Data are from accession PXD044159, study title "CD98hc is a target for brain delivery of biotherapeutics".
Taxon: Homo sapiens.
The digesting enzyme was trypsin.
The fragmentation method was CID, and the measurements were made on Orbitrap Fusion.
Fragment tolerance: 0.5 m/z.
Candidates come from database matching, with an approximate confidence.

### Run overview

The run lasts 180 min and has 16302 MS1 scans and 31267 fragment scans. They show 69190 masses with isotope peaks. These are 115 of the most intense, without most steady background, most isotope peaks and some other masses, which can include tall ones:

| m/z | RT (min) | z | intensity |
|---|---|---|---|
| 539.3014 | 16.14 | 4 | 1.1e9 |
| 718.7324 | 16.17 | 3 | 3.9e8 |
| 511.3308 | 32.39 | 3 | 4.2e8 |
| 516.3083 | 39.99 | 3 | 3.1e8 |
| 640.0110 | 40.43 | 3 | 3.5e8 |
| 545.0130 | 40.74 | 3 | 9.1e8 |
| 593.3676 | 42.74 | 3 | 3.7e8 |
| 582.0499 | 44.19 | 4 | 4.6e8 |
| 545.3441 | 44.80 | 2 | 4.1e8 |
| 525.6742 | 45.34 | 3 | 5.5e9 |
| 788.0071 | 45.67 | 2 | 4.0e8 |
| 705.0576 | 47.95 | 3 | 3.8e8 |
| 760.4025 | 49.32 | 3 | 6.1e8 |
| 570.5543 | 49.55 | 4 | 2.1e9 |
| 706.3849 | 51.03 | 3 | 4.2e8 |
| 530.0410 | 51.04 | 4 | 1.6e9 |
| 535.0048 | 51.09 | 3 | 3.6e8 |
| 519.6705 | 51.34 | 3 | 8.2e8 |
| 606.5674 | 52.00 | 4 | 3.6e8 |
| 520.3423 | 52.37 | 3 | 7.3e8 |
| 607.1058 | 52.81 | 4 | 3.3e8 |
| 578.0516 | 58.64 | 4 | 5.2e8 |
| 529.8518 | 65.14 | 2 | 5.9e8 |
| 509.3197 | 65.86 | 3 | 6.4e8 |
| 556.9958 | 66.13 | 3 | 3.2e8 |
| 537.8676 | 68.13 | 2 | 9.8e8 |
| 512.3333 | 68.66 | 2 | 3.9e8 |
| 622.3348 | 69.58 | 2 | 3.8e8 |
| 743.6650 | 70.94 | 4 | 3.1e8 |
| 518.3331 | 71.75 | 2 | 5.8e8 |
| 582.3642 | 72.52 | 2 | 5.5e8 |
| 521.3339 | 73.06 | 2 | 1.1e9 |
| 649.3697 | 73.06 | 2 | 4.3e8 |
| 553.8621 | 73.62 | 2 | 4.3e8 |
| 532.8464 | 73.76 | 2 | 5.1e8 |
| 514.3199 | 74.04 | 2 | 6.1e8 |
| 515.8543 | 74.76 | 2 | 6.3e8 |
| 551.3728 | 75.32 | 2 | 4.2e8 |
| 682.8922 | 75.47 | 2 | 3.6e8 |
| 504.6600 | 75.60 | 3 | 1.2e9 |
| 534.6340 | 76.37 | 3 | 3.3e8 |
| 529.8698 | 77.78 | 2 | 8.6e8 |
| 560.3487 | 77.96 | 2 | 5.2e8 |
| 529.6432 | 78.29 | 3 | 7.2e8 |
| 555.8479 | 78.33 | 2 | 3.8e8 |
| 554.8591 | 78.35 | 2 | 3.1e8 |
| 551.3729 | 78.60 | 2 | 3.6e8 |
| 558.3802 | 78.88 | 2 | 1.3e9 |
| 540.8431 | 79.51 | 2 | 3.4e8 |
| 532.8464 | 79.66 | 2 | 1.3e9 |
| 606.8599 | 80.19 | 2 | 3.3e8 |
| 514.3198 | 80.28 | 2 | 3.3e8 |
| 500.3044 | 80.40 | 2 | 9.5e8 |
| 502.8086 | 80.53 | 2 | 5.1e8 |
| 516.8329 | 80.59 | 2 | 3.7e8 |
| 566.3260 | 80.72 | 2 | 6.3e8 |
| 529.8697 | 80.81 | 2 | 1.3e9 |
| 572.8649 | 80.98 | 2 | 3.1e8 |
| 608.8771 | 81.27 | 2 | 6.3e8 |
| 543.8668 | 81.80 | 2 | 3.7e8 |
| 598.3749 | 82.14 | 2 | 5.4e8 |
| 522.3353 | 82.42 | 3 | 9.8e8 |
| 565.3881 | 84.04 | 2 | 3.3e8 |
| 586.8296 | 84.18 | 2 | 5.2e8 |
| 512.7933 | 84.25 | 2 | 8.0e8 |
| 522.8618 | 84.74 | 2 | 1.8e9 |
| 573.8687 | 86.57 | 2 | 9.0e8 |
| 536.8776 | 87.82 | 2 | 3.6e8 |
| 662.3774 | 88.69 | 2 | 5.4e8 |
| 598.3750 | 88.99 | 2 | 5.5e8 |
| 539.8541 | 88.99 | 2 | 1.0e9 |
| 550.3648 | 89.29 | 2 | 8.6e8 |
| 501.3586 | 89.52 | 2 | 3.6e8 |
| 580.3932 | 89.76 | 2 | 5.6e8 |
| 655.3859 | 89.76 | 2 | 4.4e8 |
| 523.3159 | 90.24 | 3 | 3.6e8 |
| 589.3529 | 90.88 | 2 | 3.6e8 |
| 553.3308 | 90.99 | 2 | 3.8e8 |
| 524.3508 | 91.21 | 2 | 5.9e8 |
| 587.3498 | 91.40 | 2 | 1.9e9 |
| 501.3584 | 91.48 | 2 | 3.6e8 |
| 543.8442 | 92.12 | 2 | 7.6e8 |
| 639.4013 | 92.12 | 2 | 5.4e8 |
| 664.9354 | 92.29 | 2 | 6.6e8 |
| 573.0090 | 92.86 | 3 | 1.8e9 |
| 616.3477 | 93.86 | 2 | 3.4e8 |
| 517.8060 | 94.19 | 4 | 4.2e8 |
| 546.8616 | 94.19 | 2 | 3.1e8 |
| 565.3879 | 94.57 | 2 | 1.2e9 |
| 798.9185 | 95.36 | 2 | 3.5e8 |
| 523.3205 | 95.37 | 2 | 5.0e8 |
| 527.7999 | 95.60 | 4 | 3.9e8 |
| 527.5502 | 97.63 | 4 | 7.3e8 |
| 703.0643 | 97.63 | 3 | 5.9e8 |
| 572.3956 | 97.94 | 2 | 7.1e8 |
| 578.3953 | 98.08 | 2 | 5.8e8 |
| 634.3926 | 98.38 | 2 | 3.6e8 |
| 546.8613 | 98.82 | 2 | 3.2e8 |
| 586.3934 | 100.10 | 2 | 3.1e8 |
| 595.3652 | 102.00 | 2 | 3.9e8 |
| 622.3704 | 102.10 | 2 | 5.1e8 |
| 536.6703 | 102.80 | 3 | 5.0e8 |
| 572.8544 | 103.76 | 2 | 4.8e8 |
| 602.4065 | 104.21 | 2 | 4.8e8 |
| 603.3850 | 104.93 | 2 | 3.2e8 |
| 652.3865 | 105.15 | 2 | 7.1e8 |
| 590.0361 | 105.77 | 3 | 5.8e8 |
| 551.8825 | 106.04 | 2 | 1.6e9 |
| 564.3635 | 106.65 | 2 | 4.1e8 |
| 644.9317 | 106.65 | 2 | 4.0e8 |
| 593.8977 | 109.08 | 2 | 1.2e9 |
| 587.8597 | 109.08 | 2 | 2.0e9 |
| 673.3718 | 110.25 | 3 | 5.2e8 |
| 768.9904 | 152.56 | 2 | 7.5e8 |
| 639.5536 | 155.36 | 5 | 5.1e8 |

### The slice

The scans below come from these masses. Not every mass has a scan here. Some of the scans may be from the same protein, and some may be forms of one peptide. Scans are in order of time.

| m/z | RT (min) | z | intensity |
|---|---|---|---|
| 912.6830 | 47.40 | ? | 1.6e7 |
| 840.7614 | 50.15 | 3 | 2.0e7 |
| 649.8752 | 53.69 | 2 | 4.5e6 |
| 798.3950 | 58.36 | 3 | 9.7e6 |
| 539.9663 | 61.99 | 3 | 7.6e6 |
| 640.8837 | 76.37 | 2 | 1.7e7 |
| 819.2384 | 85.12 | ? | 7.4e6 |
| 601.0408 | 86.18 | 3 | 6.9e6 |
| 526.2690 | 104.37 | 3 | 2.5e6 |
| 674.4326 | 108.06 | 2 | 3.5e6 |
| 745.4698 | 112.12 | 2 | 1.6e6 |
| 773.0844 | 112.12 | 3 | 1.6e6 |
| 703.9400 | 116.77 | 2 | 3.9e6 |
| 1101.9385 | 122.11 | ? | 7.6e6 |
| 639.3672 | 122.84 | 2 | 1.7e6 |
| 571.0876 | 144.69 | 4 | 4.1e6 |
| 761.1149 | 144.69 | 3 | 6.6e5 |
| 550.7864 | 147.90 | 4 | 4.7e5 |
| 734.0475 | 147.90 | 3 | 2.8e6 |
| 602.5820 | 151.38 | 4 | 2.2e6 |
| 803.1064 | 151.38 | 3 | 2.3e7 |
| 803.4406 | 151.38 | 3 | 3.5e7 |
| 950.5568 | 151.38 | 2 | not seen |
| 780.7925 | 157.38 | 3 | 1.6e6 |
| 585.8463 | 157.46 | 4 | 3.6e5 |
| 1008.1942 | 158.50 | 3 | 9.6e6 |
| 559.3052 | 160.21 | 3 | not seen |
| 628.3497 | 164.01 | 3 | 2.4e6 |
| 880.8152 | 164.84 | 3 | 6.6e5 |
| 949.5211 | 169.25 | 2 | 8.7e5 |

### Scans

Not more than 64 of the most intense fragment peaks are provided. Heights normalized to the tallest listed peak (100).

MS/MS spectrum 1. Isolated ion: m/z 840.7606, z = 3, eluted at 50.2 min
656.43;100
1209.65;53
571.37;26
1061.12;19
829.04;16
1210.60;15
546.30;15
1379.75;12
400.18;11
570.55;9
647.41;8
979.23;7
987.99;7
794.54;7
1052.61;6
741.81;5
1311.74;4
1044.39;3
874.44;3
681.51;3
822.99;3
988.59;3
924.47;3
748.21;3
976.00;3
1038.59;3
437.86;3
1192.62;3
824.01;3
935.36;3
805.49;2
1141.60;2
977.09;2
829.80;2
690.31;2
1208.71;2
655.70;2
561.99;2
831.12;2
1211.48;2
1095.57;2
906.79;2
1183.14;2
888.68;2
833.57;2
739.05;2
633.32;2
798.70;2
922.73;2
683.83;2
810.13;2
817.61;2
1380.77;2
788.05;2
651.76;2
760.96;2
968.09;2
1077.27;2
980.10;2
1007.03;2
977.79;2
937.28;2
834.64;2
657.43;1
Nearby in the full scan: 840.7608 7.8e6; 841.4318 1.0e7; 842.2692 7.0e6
ID: [+229.1629]-GLP[+15.9949]GPP[+15.9949]GSNGNP[+15.9949]GPP[+15.9949]GPSGSP[+15.9949]GK[+229.1629] [medium]; or [+229.1629]-GLP[+15.9949]GP[+15.9949]PGSNGNP[+15.9949]GPP[+15.9949]GPSGSP[+15.9949]GK[+229.1629] [very low]
Positional isomers that this scan does not fully resolve.
Peak labels under the best match: b2+ 400.18, y7++ 437.86, y3+ 546.30, b4+ 570.55, y10++ 571.37, y12++ 656.43, y14++ 741.81, y7+ 874.44, b8+ 924.47, y19++ 976.00, b20++ 987.99, b9+ 1038.59, y21++ 1061.12, b10+ 1095.57, y10+ 1141.60, b11+ 1209.65, b11+ 13C 1210.60, y12+ 1311.74, b13+ 1379.75, b13+ 13C 1380.77

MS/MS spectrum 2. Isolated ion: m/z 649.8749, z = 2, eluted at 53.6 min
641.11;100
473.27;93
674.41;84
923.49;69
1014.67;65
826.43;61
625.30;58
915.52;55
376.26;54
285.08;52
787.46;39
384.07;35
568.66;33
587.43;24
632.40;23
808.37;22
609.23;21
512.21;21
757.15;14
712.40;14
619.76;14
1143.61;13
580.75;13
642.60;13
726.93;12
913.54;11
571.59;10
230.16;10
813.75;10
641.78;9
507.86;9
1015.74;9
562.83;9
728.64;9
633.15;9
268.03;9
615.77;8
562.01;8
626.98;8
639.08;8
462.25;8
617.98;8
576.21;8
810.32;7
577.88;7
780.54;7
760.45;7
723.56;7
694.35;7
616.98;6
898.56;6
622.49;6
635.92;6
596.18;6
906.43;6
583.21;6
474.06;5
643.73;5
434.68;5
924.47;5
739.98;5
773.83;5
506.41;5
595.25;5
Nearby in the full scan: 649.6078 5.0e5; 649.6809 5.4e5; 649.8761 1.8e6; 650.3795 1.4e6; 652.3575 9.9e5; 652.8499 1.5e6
ID: FHVQLSNPK[+229.1629] [high]
Peak labels: b2+ 285.08, y1+ 376.26, b3+ 384.07, b8++ 462.25, y2+ 473.27, y7++ 507.86, b4+ 512.21, y3+ 587.43, b5+ 625.30, parent-H2O++ 641.11, y4+ 674.41, b6-H2O+ 694.35, b6+ 712.40, y5+ 787.46, b7-H2O+ 808.37, b7+ 826.43, y6-NH3+ 898.56, b8-NH3+ 906.43, y6+ 915.52, b8+ 923.49, b8+ 13C 924.47, y7+ 1014.67, y7+ 13C 1015.74

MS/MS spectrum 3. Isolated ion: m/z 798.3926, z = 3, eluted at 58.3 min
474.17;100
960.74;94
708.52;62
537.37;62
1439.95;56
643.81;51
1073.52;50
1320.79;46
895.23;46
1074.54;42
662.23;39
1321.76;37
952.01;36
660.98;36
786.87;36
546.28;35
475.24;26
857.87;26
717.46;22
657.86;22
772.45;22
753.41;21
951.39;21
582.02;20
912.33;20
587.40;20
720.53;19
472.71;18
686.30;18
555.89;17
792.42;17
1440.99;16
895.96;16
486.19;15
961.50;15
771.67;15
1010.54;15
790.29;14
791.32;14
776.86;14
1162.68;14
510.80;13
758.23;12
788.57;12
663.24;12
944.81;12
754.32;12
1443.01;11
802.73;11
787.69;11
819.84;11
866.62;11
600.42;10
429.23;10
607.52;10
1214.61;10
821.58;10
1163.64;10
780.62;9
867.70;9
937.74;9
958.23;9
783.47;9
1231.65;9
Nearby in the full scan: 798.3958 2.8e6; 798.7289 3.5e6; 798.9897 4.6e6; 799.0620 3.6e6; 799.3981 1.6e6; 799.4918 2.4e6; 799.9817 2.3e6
ID: [+229.1629]-GAAGPP[+15.9949]GPP[+15.9949]GAAGTP[+15.9949]GLQGMP[+15.9949]GER [very low]
Peak labels: b3+ 429.23, y4+ 474.17, y4+ 13C 475.24, b4+ 486.19, y10++ 537.37, b12++ 582.02, b14++ 660.98, y6+ 662.23, y6+ 13C 663.24, b15-H2O++ 708.52, b15++ 717.46, b7+ 753.41, b7+ 13C 754.32, y16++ or y7-H2O+ 772.45, y7+ 790.29, parent-H2O+++ 792.42, b17++ 802.73, b18++ 866.62, b19++ 895.23, b20++ 960.74, y10+ 1073.52, y10+ 13C 1074.54, b12+ 1162.68, b12+ 13C 1163.64, y12+ 1231.65, b14+ 1320.79, b14+ 13C 1321.76

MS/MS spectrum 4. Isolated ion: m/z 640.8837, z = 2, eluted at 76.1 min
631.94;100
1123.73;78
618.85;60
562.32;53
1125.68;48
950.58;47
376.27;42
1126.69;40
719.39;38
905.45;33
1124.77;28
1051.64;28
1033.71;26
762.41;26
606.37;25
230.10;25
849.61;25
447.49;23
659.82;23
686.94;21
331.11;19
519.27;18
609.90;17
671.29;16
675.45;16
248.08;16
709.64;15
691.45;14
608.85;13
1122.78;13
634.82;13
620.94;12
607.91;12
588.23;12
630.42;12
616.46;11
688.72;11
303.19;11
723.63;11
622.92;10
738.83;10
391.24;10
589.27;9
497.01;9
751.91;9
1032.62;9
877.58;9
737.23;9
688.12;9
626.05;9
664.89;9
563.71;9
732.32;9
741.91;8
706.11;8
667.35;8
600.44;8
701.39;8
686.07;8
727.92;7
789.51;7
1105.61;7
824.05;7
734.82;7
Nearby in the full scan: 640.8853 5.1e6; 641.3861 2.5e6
ID: [+229.1629]-TTSSLWK[+229.1629] [high]
Peak labels: a1+ 303.19, b1+ 331.11, y1+ 376.27, b3+ 519.27, y2+ 562.32, b4-H2O+ 588.23, b4+ 606.37, parent-H2O++ 631.94, y3+ 675.45, b5-H2O+ 701.39, b5+ 719.39, y4+ 762.41, y5+ 849.61, b6+ 905.45, y6+ 950.58

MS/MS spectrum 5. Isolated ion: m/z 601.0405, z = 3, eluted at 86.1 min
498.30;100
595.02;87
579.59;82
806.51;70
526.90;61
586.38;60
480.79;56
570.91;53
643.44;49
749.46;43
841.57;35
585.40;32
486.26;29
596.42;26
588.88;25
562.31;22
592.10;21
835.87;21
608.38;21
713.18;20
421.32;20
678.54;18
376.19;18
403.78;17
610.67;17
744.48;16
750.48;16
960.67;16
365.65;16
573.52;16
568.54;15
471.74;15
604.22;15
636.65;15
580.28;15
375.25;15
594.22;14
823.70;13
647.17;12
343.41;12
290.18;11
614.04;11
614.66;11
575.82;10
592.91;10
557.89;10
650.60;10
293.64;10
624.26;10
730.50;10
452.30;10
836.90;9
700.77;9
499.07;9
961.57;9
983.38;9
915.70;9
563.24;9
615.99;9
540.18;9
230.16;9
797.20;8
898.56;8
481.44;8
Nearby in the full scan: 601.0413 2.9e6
ID: [+229.1629]-LVHVAGPGPTGPIK[+229.1629] [high]
Peak labels: b3++ 290.18, b5++ 375.25, y1+ 376.19, b6++ 403.78, y6++ 421.32, b7++ 452.30, b8++ 480.79, y8++ 498.30, y9++ 526.90, y10++ 562.31, b10-H2O++ 570.91, y3+ 586.38, parent-H2O+++ 595.02, b11++ 608.38, y4+ 643.44, b4+ 678.54, y5+ 744.48, b5+ 749.46, b5+ 13C 750.48, b6+ 806.51, y6+ 841.57, y7+ 898.56, b8+ 960.67, b8+ 13C 961.57

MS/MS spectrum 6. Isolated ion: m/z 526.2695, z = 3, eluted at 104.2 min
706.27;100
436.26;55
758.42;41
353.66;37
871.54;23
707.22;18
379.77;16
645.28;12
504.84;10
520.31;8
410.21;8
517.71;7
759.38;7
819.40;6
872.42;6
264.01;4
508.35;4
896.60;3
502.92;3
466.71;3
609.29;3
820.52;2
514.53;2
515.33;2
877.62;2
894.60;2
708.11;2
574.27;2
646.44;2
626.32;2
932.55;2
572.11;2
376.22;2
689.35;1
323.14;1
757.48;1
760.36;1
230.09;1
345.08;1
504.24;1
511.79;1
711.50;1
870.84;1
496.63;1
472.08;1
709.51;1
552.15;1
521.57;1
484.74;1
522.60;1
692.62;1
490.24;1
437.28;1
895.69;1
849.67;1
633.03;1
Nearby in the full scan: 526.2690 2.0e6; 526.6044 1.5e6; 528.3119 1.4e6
ID: [+229.1629]-AC[+57.0215]LALLPC[+57.0215]C[+57.0215]NR [high]
Peak labels: y5++ 353.66, b5++ 379.77, y6++ 410.21, b6++ 436.26, y7++ 466.71, parent-H2O+++ 520.31, y4+ 609.29, b4+ 645.28, b4+ 13C 646.44, y5+ 706.27, y5+ 13C 707.22, b5+ 758.42, b5+ 13C 759.38, y6+ 819.40, y6+ 13C 820.52, b6+ 871.54, b6+ 13C 872.42

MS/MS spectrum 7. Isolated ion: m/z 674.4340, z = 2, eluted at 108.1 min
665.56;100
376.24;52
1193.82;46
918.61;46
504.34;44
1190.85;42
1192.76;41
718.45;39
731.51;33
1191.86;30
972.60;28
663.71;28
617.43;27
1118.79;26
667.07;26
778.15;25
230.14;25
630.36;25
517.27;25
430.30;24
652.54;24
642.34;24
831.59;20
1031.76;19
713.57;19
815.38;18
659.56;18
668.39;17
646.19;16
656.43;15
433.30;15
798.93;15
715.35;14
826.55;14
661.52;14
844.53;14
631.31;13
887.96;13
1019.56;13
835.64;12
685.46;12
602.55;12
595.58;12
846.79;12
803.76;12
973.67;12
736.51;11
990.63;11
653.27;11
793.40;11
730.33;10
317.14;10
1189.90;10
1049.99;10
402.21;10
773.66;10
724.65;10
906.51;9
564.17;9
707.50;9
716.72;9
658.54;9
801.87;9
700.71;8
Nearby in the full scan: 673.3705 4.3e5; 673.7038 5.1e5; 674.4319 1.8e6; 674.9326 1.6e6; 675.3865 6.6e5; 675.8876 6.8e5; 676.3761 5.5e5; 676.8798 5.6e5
ID: [+229.1629]-SLSLTLQK[+229.1629] [high]
Peak labels: b1+ 317.14, y1+ 376.24, a2+ 402.21, b2+ 430.30, y2+ 504.34, b3+ 517.27, y3+ 617.43, b4+ 630.36, b4+ 13C 631.31, parent-H2O++ 665.56, y4+ 718.45, b5+ 731.51, b6-H2O+ 826.55, y5+ 831.59, b6+ 844.53, y6+ 918.61, b7+ 972.60, b7+ 13C 973.67, y7+ 1031.76

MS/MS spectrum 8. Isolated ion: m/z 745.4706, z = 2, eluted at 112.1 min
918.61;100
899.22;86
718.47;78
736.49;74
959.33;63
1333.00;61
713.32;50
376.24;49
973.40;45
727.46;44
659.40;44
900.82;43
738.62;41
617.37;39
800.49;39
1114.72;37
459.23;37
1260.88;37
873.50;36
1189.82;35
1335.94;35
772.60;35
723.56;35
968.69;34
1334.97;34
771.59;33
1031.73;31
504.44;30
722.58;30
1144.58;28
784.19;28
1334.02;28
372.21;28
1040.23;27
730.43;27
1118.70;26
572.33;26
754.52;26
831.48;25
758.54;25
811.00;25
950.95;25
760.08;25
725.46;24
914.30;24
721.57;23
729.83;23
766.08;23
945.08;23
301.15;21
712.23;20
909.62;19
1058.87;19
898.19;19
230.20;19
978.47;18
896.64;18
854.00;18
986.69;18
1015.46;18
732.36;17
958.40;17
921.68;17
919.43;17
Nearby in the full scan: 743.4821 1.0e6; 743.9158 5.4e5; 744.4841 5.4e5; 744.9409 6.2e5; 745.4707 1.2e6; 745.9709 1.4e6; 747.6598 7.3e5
Against scan 7, the neutral mass is about 142.07 Da heavier. The peaks in common include scan 7's y1+, y2+, y3+, y4+, y5+, y6+ and y7+. Shifted by that mass: scan 7's b1+ to 459.23 (b3+ here), b2+ to 572.33 (b4+ here), b3+ to 659.40 (b5+ here), b4+ to 772.60 (b6+ here), b5+ to 873.50 (b7+ here).
ID: [+229.1629]-AASLSLTLQK[+229.1629] [high]
Peak labels: b1+ 301.15, b2+ 372.21, y1+ 376.24, b3+ 459.23, y2+ 504.44, b4+ 572.33, y3+ 617.37, b5+ 659.40, y4+ 718.47, parent-H2O++ 736.49, b6-H2O+ 754.52, b6+ 772.60, y5+ 831.48, b7+ 873.50, y6+ 918.61, y6+ 13C 919.43, b8+ 986.69, y7+ 1031.73, b9+ 1114.72, y8+ 1118.70, y9+ 1189.82

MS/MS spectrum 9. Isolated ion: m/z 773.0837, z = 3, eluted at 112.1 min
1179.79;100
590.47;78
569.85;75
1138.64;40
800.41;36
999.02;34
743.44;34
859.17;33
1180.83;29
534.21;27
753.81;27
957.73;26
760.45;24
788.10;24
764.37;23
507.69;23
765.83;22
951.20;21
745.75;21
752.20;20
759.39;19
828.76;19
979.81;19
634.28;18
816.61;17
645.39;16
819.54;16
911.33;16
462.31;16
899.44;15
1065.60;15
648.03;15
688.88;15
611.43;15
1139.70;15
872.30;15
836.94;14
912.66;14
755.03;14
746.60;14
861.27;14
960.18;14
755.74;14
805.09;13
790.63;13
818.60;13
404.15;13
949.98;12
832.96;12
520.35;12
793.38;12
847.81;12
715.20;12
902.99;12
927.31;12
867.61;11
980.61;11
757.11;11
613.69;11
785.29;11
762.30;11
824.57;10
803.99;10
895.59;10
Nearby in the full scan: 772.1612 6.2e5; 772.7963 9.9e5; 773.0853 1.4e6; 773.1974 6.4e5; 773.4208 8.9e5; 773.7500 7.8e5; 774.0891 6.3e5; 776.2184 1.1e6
ID: [+229.1629]-GSP[+15.9949]GAQGPP[+15.9949]GAPGPLGIAGITGAR [very low]
Peak labels: y4+ 404.15, b11++ 569.85, y13++ 590.47, y7+ 645.39, b6+ 743.44, b15++ 752.20, y17++ 759.39, y18++ 788.10, b7+ 800.41, b17++ 836.94, b20++ 957.73, b21-H2O++ 999.02, b11+ 1138.64, b11+ 13C 1139.70, y13+ 1179.79, y13+ 13C 1180.83

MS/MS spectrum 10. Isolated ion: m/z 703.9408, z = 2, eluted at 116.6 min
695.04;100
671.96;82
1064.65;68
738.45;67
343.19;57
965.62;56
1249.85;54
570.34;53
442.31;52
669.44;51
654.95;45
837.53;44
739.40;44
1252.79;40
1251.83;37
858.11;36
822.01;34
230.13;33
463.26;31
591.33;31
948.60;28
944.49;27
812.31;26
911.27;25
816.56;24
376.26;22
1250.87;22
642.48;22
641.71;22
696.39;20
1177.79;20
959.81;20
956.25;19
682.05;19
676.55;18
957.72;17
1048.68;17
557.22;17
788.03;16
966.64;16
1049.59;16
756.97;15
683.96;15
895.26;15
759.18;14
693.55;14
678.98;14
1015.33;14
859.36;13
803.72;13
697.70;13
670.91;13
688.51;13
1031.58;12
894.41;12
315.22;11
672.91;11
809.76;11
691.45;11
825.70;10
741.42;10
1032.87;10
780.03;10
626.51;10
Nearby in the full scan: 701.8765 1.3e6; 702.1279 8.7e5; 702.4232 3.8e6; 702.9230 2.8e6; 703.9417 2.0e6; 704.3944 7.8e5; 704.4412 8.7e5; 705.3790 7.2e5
ID: [+229.1629]-LVQVFQSK[+229.1629] [high]
Peak labels: a1+ 315.22, b1+ 343.19, y1+ 376.26, b2+ 442.31, y2+ 463.26, b3+ 570.34, y3+ 591.33, b4+ 669.44, parent-H2O++ 695.04, y4+ 738.45, b5+ 816.56, y5+ 837.53, b6+ 944.49, y6+ 965.62, y6+ 13C 966.64, b7+ 1031.58, y7+ 1064.65

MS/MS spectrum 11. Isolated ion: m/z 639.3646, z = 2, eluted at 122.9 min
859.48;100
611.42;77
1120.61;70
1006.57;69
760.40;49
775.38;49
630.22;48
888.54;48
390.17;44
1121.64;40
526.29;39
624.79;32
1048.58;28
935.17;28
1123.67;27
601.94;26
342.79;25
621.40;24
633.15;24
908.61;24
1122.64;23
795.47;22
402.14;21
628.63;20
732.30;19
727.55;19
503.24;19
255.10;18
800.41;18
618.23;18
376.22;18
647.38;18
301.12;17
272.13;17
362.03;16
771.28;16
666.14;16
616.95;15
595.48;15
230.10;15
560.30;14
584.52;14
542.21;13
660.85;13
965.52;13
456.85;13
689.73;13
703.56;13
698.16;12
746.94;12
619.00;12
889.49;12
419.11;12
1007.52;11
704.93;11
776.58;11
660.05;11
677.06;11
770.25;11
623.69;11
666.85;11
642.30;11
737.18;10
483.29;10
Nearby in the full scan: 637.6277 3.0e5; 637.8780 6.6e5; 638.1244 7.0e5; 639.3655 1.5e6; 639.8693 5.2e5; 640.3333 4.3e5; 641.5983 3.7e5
ID: [+229.1629]-C[+57.0215]LGSLVFPR [high]
Peak labels: y2-NH3+ 255.10, y2+ 272.13, b1+ 390.17, y3+ 419.11, b2+ 503.24, b3-H2O+ 542.21, b3+ 560.30, parent-H2O++ 630.22, b4+ 647.38, b5+ 760.40, y7+ 775.38, y7+ 13C 776.58, b6+ 859.48, y8+ 888.54, y8+ 13C 889.49, b7+ 1006.57, b7+ 13C 1007.52

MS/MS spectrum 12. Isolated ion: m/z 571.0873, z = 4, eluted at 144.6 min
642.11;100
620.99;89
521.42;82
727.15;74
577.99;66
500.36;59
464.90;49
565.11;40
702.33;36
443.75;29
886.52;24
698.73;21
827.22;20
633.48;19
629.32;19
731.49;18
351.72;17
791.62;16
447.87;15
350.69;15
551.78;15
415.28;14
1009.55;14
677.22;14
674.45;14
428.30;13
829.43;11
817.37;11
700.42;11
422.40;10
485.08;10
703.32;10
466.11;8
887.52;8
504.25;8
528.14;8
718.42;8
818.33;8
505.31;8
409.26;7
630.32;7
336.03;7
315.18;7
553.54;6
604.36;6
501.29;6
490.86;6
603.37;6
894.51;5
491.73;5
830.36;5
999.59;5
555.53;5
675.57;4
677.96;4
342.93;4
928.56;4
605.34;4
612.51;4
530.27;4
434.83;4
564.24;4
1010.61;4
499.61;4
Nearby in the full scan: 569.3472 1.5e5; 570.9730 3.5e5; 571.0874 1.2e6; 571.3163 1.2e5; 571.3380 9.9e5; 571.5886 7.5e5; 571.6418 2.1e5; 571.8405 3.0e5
ID: [+229.1629]-LSAQAEGLQLLPGLIHVHR [high]
Peak labels: y8++ 464.90, y13+++ 485.08, b8++ 500.36, y9++ 521.42, y4-H2O+ 530.27, y15+++ 551.78, y10++ 577.99, b10++ 620.99, b4+ 629.32, b4+ 13C 630.32, y11++ 642.11, y12++ 698.73, b5+ 700.42, y13++ 727.15, y14++ 791.62, y15++ 827.22, b6+ 829.43, b6+ 13C 830.36, b7+ 886.52, b7+ 13C 887.52, y8+ 928.56, b8+ 999.59

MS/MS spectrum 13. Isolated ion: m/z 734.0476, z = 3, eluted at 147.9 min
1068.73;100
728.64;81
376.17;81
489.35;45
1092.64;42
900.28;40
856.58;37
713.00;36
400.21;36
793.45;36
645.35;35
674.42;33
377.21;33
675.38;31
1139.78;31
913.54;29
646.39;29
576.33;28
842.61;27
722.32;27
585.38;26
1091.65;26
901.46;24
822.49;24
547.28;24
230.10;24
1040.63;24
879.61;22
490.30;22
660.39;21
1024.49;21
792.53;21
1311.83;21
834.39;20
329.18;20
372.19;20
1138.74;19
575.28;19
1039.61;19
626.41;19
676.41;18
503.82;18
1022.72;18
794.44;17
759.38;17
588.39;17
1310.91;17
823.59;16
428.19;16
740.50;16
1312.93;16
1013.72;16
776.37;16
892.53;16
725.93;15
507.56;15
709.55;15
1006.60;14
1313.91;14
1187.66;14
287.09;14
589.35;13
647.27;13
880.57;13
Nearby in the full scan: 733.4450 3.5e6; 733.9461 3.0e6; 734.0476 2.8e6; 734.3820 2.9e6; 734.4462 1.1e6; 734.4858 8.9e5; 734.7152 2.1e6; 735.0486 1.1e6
ID: [+229.1629]-SAQEMFTYIC[+57.0215]NHIK[+229.1629] [high]
Peak labels: y1+ 376.17, y2+ 489.35, b7-H2O++ 503.82, b8-H2O++ 585.38, y3+ 626.41, b4+ 645.35, y9++ 713.00, y4+ 740.50, b5-NH3+ 759.38, b5+ 776.37, b12++ 856.58, y5+ 900.28, y5+ 13C 901.46, y6+ 1013.72, b7+ 1024.49, b8+ 1187.66

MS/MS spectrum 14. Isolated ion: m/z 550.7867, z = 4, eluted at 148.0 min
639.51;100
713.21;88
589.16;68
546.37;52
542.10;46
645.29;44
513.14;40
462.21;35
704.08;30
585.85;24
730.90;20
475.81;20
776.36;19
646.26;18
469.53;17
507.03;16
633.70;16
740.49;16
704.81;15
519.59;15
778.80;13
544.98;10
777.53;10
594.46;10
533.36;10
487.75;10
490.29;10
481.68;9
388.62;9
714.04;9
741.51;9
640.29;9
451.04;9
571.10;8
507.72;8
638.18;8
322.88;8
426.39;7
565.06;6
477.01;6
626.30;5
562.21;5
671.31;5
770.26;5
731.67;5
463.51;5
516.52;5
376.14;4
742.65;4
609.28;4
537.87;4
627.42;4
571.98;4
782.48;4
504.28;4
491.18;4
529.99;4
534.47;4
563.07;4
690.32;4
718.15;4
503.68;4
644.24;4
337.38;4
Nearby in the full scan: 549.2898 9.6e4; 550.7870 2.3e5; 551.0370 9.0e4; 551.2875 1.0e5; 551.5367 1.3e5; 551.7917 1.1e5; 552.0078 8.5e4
The same neutral mass as scan 13, at another charge and at about the same time. Shared peaks include scan 13's b4+, b5+, y1+, y3+, y4+ and y9++.
ID: [+229.1629]-SAQEMFTYIC[+57.0215]NHIK[+229.1629] [high]
Peak labels: y1+ 376.14, y9+++ 475.81, b7++ 513.14, parent-H2O++++ 546.37, y7++ 589.16, b8++ 594.46, y3+ 626.30, y8++ 639.51, b4+ 645.29, b4+ 13C 646.26, y9++ 713.21, b10++ 730.90, y4+ 740.49, y4+ 13C 741.51, b5+ 776.36, b5+ 13C 777.53, y10++ or b11-H2O++ 778.80

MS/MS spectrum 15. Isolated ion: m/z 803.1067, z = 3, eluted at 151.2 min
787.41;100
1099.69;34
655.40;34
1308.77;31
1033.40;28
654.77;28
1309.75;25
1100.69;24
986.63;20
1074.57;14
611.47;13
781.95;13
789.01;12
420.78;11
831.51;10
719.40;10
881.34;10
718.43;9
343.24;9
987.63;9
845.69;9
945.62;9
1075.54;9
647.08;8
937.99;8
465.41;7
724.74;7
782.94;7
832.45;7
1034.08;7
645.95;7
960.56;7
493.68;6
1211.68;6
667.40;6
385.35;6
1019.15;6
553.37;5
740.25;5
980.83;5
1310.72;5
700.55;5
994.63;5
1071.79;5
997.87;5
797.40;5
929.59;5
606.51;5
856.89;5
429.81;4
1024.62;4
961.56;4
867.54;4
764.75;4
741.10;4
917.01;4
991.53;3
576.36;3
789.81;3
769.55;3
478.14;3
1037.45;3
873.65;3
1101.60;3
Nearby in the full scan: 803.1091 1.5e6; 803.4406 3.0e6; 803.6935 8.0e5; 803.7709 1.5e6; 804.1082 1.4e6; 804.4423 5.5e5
ID: [+229.1629]-IPIFSAAGLPHNEIAAQIC[+57.0215]R [high]
Peak labels: b1+ 343.24, b3+ 553.37, y4+ 576.36, y10++ 606.51, y11++ 654.77, b11++ 667.40, b4+ 700.55, y6+ 718.43, b5-H2O+ 769.55, b5+ 787.41, b13++ 789.01, y7+ 831.51, y7+ 13C 832.45, b14++ 845.69, b15++ 881.34, b7+ 929.59, y8+ 960.56, y8+ 13C 961.56, b17++ 980.83, b8+ 986.63, b8+ 13C 987.63, y19++ 1033.40, y9+ 1074.57, y9+ 13C 1075.54, b9+ 1099.69, b9+ 13C 1100.69, y10+ 1211.68, y11+ 1308.77, y11+ 13C 1309.75

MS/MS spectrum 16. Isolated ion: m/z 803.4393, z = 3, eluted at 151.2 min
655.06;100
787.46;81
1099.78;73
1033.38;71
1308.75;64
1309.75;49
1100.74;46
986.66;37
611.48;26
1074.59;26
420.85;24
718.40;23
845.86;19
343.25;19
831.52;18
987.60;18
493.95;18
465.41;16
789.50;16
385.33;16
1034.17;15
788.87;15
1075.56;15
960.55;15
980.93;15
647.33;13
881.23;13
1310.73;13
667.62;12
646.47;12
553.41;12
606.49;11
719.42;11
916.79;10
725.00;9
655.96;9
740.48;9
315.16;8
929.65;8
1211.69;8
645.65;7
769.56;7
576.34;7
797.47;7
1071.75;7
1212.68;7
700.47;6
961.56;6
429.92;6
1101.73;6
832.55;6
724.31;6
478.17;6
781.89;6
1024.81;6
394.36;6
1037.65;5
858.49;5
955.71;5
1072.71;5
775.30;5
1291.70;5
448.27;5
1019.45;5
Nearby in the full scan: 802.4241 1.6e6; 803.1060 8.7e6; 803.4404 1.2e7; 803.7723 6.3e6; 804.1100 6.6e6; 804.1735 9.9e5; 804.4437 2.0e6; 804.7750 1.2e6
Compared with scan 15, the neutral mass is about 1.00 Da heavier. Recurring here: that scan's b13++, b17++, y4+, y6+, y7+, y8+, y11++ and y19++.
ID: [+229.1629]-IPIFSAAGLPHN[+0.9840]EIAAQIC[+57.0215]R [low]; or [+229.1629]-IPIFSAAGLPHNEIAAQIC[+57.0215]R isolated at M+1 [low]
Either deamidation, or the instrument picked a heavier isotope.
Peak labels under the best match: b1+ 343.25, y3+ 448.27, b7++ 465.41, b8++ or y13+++ 493.95, b3+ 553.41, y4+ 576.34, y11-H2O++ 646.47, y5+ 647.33, y11++ 655.06, b11++ 667.62, b4+ 700.47, y6+ 718.40, y6+ 13C 719.42, b12++ 725.00, y13++ 740.48, b5-H2O+ 769.56, b5+ 787.46, b13++ 789.50, parent-H2O+++ 797.47, y7+ 831.52, y7+ 13C 832.55, b14++ or y16-H2O++ 845.86, b6+ 858.49, b7+ 929.65, y8+ 960.55, y8+ 13C 961.56, b17++ 980.93, b8+ 986.66, b8+ 13C 987.60, y19++ 1033.38, b18++ 1037.65, a9+ 1071.75, y9+ 1075.56, b9+ 1099.78, b9+ 13C 1100.74, y11-H2O+ 1291.70

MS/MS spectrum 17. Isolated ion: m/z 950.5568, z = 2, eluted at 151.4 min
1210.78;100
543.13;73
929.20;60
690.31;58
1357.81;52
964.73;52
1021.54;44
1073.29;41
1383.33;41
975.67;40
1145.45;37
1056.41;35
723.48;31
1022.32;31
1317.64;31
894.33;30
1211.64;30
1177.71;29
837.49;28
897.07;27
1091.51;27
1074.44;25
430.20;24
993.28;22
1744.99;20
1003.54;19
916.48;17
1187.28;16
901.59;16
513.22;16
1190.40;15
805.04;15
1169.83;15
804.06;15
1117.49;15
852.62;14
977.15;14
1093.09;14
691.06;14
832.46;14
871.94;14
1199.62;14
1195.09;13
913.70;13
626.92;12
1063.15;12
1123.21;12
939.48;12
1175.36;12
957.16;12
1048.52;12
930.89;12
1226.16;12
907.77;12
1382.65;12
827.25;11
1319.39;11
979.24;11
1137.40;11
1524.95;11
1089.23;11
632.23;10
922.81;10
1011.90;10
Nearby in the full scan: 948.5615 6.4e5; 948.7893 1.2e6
ID: [+229.1629]-SLIFPNFEPLHK[+229.1629] [high]
Peak labels: b2+ 430.20, y2+ 513.22, b3+ 543.13, b4+ 690.31, y4+ 723.48, y5+ 852.62, b6+ 901.59, b7+ 1048.52, b8+ 1177.71, y8+ 1210.78, y8+ 13C 1211.64, y9+ 1357.81, b11+ 1524.95

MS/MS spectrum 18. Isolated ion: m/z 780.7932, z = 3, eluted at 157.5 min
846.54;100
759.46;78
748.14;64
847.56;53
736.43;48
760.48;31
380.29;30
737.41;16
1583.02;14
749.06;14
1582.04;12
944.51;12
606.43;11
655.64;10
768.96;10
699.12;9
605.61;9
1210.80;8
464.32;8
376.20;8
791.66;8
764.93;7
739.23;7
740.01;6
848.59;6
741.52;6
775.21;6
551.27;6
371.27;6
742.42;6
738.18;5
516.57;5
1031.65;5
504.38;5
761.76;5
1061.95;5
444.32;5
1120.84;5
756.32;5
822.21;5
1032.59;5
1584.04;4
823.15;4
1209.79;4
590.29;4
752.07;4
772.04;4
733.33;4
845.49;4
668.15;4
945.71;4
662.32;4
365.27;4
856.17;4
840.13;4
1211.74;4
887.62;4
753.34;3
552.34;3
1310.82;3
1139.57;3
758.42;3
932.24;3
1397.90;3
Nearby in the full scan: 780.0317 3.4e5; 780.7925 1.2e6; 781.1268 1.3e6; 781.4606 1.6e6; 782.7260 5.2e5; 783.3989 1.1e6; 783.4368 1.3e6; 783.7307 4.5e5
ID: [+229.1629]-VYQLLPPGIVSGQPGTQK[+229.1629] [high]
Peak labels: y1+ 376.20, y5++ 380.29, y6++ 444.32, a2+ 464.32, y2+ 504.38, b9++ or y3+ 605.61, b10++ 655.64, y4+ 662.32, b11++ 699.12, b4+ 733.33, y5-H2O+ 741.52, y13++ 748.14, y5+ 759.46, y5+ 13C 760.48, b13++ 791.66, b14++ 840.13, b5+ 846.54, b5+ 13C 847.56, y6+ 887.62, y7+ 944.51, y7+ 13C 945.71, y8+ 1031.65, b9+ 1210.80, b9+ 13C 1211.74, y12+ 1397.90, b13+ 1582.04, b13+ 13C 1583.02

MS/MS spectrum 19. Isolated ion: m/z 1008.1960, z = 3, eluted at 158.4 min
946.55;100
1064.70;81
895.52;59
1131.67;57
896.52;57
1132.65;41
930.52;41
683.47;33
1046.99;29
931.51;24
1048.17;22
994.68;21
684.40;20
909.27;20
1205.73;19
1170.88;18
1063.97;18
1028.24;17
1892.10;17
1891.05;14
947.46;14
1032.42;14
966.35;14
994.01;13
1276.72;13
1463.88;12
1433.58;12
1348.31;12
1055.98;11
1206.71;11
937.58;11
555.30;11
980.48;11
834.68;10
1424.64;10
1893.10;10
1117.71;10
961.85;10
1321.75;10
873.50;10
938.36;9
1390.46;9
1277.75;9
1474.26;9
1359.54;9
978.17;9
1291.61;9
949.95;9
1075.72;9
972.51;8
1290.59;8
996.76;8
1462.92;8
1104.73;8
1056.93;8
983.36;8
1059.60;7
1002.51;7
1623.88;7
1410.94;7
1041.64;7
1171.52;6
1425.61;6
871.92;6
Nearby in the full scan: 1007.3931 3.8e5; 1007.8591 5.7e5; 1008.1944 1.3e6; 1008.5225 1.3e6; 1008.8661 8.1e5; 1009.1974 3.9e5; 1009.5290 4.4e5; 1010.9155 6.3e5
ID: [+229.1629]-VILQPDVHPGNC[+57.0215]WAFQ[+0.9840]GPQGFAVVR [low]; or [+229.1629]-VILQPDVHPGN[+0.9840]C[+57.0215]WAFQGPQGFAVVR [very low]; or [+229.1629]-VILQPDVHPGNC[+57.0215]WAFQGPQGFAVVR isolated at M+1 [very low]
Peak labels under the best match: b3+ 555.30, b4+ 683.47, y8+ 873.50, b6+ 895.52, b14++ 909.27, y9+ 930.52, y9+ 13C 931.51, y17++ 946.55, b7+ 994.68, parent-H2O+++ 1002.51, y10-H2O+ 1041.64, b16++ 1046.99, y10+ 1059.60, y19++ 1064.70, b17++ 1075.72, b8+ 1131.67, b8+ 13C 1132.65, y21++ 1170.88, b21++ 1290.59, y23++ 1291.61, b24++ 1424.64, y13+ 1463.88, y14+ 1623.88

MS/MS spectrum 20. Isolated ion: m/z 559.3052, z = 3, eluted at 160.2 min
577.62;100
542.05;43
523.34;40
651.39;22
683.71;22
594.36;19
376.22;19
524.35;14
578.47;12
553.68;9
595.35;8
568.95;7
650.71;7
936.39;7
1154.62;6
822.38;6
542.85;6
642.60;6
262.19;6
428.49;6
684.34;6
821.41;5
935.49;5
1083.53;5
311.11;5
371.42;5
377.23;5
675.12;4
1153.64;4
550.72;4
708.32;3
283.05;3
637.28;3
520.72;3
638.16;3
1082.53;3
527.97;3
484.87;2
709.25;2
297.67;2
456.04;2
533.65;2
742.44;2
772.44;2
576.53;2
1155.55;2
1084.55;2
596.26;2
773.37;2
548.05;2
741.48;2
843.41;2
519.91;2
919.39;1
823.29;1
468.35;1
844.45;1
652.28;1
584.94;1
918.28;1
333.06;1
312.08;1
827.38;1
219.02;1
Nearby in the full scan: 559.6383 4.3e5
ID: [+229.1629]-YERC[+57.0215]LMAFK[+229.1629] [fairly high]
Peak labels: y3++ 297.67, y1+ 376.22, y1+ 13C 377.23, y2+ 523.34, y2+ 13C 524.35, b6++ 542.05, parent-H2O+++ 553.68, b7++ or y7++ 577.62, y3+ 594.36, y3+ 13C 595.35, b6+ 1082.53, b7+ 1153.64, y7+ 1154.62, y7+ 13C 1155.55

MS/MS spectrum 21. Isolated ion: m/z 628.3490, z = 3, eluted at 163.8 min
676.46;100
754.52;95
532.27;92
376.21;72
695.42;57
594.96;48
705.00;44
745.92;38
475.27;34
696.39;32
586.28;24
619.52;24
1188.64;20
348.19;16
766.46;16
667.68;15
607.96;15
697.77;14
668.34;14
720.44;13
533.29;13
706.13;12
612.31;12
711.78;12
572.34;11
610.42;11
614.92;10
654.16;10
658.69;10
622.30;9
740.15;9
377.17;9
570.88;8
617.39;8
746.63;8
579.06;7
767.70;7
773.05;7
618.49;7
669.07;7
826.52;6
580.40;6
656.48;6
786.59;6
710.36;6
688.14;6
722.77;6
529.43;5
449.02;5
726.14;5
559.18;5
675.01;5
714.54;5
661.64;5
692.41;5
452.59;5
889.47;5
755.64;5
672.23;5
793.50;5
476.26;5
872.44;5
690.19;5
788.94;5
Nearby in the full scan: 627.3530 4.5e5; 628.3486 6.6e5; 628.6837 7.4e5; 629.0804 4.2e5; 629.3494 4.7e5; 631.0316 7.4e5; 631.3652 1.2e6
ID: FRLDNLLNMAYGVK[+229.1629] [high]
Peak labels: y4++ 348.19, y1+ 376.21, y1+ 13C 377.17, y2+ 475.27, y2+ 13C 476.26, b4+ or y3+ 532.27, b10-NH3++ or b10-H2O++ 586.28, b10++ 594.96, y9++ 619.52, parent-H2O+++ 622.30, b11++ or y10++ 676.46, y4+ 695.42, y4+ 13C 696.39, b12++ 705.00, b13++ 754.52, y5+ 766.46, b7+ 872.44, b10+ 1188.64

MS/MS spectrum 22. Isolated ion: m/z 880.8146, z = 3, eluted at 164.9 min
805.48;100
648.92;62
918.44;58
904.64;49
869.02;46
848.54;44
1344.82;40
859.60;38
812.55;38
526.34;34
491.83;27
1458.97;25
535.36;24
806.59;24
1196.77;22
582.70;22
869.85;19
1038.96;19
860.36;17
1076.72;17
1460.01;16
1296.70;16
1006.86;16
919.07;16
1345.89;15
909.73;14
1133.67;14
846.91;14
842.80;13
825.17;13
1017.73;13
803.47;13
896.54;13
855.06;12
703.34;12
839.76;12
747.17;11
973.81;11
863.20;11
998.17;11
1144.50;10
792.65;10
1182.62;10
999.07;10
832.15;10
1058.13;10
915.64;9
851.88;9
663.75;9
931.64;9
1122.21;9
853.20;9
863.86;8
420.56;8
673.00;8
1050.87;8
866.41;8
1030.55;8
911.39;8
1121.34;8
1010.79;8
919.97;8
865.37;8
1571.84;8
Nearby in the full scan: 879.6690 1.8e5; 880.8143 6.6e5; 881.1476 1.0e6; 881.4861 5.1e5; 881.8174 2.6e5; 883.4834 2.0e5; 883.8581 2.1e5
ID: [+229.1629]-PGFATHAASINPTELVPYGLSLR [high]
Peak labels: b8++ 491.83, b9++ 535.36, b11++ 648.92, y12++ 673.00, b5+ 703.34, b14-H2O++ 803.47, y7+ 805.48, y7+ 13C 806.59, b14++ 812.55, y16++ 865.37, b15++ 869.02, y8+ 904.64, b16-H2O++ 909.73, b7+ 911.39, b16++ 918.44, y9+ 1017.73, b20++ 1133.67, b10+ 1182.62, b11+ 1296.70, y12+ 1344.82, y12+ 13C 1345.89, y13+ 1458.97, y13+ 13C 1460.01, y14+ 1571.84

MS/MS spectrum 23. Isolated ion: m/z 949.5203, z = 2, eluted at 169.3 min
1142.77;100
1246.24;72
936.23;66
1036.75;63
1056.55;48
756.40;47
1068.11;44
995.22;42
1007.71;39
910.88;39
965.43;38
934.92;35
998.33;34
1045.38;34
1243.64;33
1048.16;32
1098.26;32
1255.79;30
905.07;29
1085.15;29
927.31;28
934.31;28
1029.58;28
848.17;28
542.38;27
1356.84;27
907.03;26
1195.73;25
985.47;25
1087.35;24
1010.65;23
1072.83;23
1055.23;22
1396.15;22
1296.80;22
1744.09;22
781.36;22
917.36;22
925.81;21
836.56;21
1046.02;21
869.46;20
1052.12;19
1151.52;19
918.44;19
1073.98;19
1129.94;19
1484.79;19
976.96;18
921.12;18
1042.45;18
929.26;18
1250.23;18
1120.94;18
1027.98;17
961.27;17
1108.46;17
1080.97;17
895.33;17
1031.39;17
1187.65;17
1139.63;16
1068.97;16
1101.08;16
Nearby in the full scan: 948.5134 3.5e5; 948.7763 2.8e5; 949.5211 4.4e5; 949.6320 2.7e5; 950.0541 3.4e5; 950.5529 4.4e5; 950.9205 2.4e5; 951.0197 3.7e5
ID: [+229.1629]-ALQLC[+57.0215]TLLPYYSAR [fairly high]
Peak labels: b3+ 542.38, y6+ 756.40, y7+ 869.46, b7+ 1029.58, b8+ 1142.77, y10+ 1243.64, y11+ 1356.84, y12+ 1484.79

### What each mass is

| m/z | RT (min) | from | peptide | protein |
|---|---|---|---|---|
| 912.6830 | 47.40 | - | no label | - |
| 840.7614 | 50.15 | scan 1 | [+229.1629]-GLP[+15.9949]GPP[+15.9949]GSNGNP[+15.9949]GPP[+15.9949]GPSGSP[+15.9949]GK[+229.1629] (uncertain) | COL3A1, if the peptide is right |
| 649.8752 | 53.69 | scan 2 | FHVQLSNPK[+229.1629] | ITGB4 |
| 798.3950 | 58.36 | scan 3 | [+229.1629]-GAAGPP[+15.9949]GPP[+15.9949]GAAGTP[+15.9949]GLQGMP[+15.9949]GER (only a guess) | COL3A1, if the peptide is right |
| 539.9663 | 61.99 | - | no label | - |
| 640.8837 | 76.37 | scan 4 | [+229.1629]-TTSSLWK[+229.1629] | NOS3 |
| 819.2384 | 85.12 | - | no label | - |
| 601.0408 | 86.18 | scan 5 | [+229.1629]-LVHVAGPGPTGPIK[+229.1629] | STK11IP |
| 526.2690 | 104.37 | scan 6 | [+229.1629]-AC[+57.0215]LALLPC[+57.0215]C[+57.0215]NR | ITGB4 |
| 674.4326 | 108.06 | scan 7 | [+229.1629]-SLSLTLQK[+229.1629] | SUN2 |
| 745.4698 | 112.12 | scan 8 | [+229.1629]-AASLSLTLQK[+229.1629] | SUN2 |
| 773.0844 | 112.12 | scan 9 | [+229.1629]-GSP[+15.9949]GAQGPP[+15.9949]GAPGPLGIAGITGAR (only a guess) | COL3A1, if the peptide is right |
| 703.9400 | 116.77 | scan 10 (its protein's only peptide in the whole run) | [+229.1629]-LVQVFQSK[+229.1629] | ADCY6 (rests on one peptide) |
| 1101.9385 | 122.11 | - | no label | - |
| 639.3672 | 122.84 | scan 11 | [+229.1629]-C[+57.0215]LGSLVFPR | NOS3 |
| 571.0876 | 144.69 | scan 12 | [+229.1629]-LSAQAEGLQLLPGLIHVHR | NOS3 |
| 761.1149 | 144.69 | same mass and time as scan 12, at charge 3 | [+229.1629]-LSAQAEGLQLLPGLIHVHR | NOS3 |
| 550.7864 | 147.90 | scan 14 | [+229.1629]-SAQEMFTYIC[+57.0215]NHIK[+229.1629] | NOS3 |
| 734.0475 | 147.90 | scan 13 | [+229.1629]-SAQEMFTYIC[+57.0215]NHIK[+229.1629] | NOS3 |
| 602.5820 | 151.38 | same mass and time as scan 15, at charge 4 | [+229.1629]-IPIFSAAGLPHNEIAAQIC[+57.0215]R | ATP6V1B1 (or a close relative) |
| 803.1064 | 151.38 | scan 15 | [+229.1629]-IPIFSAAGLPHNEIAAQIC[+57.0215]R | ATP6V1B1 (or a close relative) |
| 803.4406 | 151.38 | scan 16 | [+229.1629]-IPIFSAAGLPHN[+0.9840]EIAAQIC[+57.0215]R (uncertain) | ATP6V1B1 (or a close relative) |
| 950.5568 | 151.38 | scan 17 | [+229.1629]-SLIFPNFEPLHK[+229.1629] | FARP1 |
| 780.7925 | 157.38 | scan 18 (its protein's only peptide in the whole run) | [+229.1629]-VYQLLPPGIVSGQPGTQK[+229.1629] | IRF9 (rests on one peptide) |
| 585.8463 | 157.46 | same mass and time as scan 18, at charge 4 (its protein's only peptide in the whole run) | [+229.1629]-VYQLLPPGIVSGQPGTQK[+229.1629] | IRF9 (rests on one peptide) |
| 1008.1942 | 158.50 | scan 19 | [+229.1629]-VILQPDVHPGNC[+57.0215]WAFQ[+0.9840]GPQGFAVVR (modification uncertain) | SUN2 |
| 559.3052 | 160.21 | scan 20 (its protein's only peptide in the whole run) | [+229.1629]-YERC[+57.0215]LMAFK[+229.1629] | FBXW10B (or a close relative) (rests on one peptide) |
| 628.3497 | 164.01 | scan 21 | FRLDNLLNMAYGVK[+229.1629] | ELAVL3 (or a close relative) |
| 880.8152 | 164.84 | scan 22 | [+229.1629]-PGFATHAASINPTELVPYGLSLR | ITGB4 |
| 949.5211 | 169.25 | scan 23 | [+229.1629]-ALQLC[+57.0215]TLLPYYSAR | DGKE |

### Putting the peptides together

- Scans 2, 6 and 22: 3 peptides of Integrin beta-4 (ITGB4, P16144). These scans cover residues 741-751, 801-823 and 1079-1087 of its 1822 residues.
- Scans 4, 11, 12, 13 and 14: 4 peptides of Nitric oxide synthase 3 (NOS3, P29474). These scans cover residues 99-107, 203-216, 389-395 and 737-755 of its 1203 residues.
- Scans 7, 8 and 19: 3 peptides of SUN domain-containing protein 2 (SUN2, Q9UH99). These scans cover residues 508-517 and 590-614 of its 717 residues.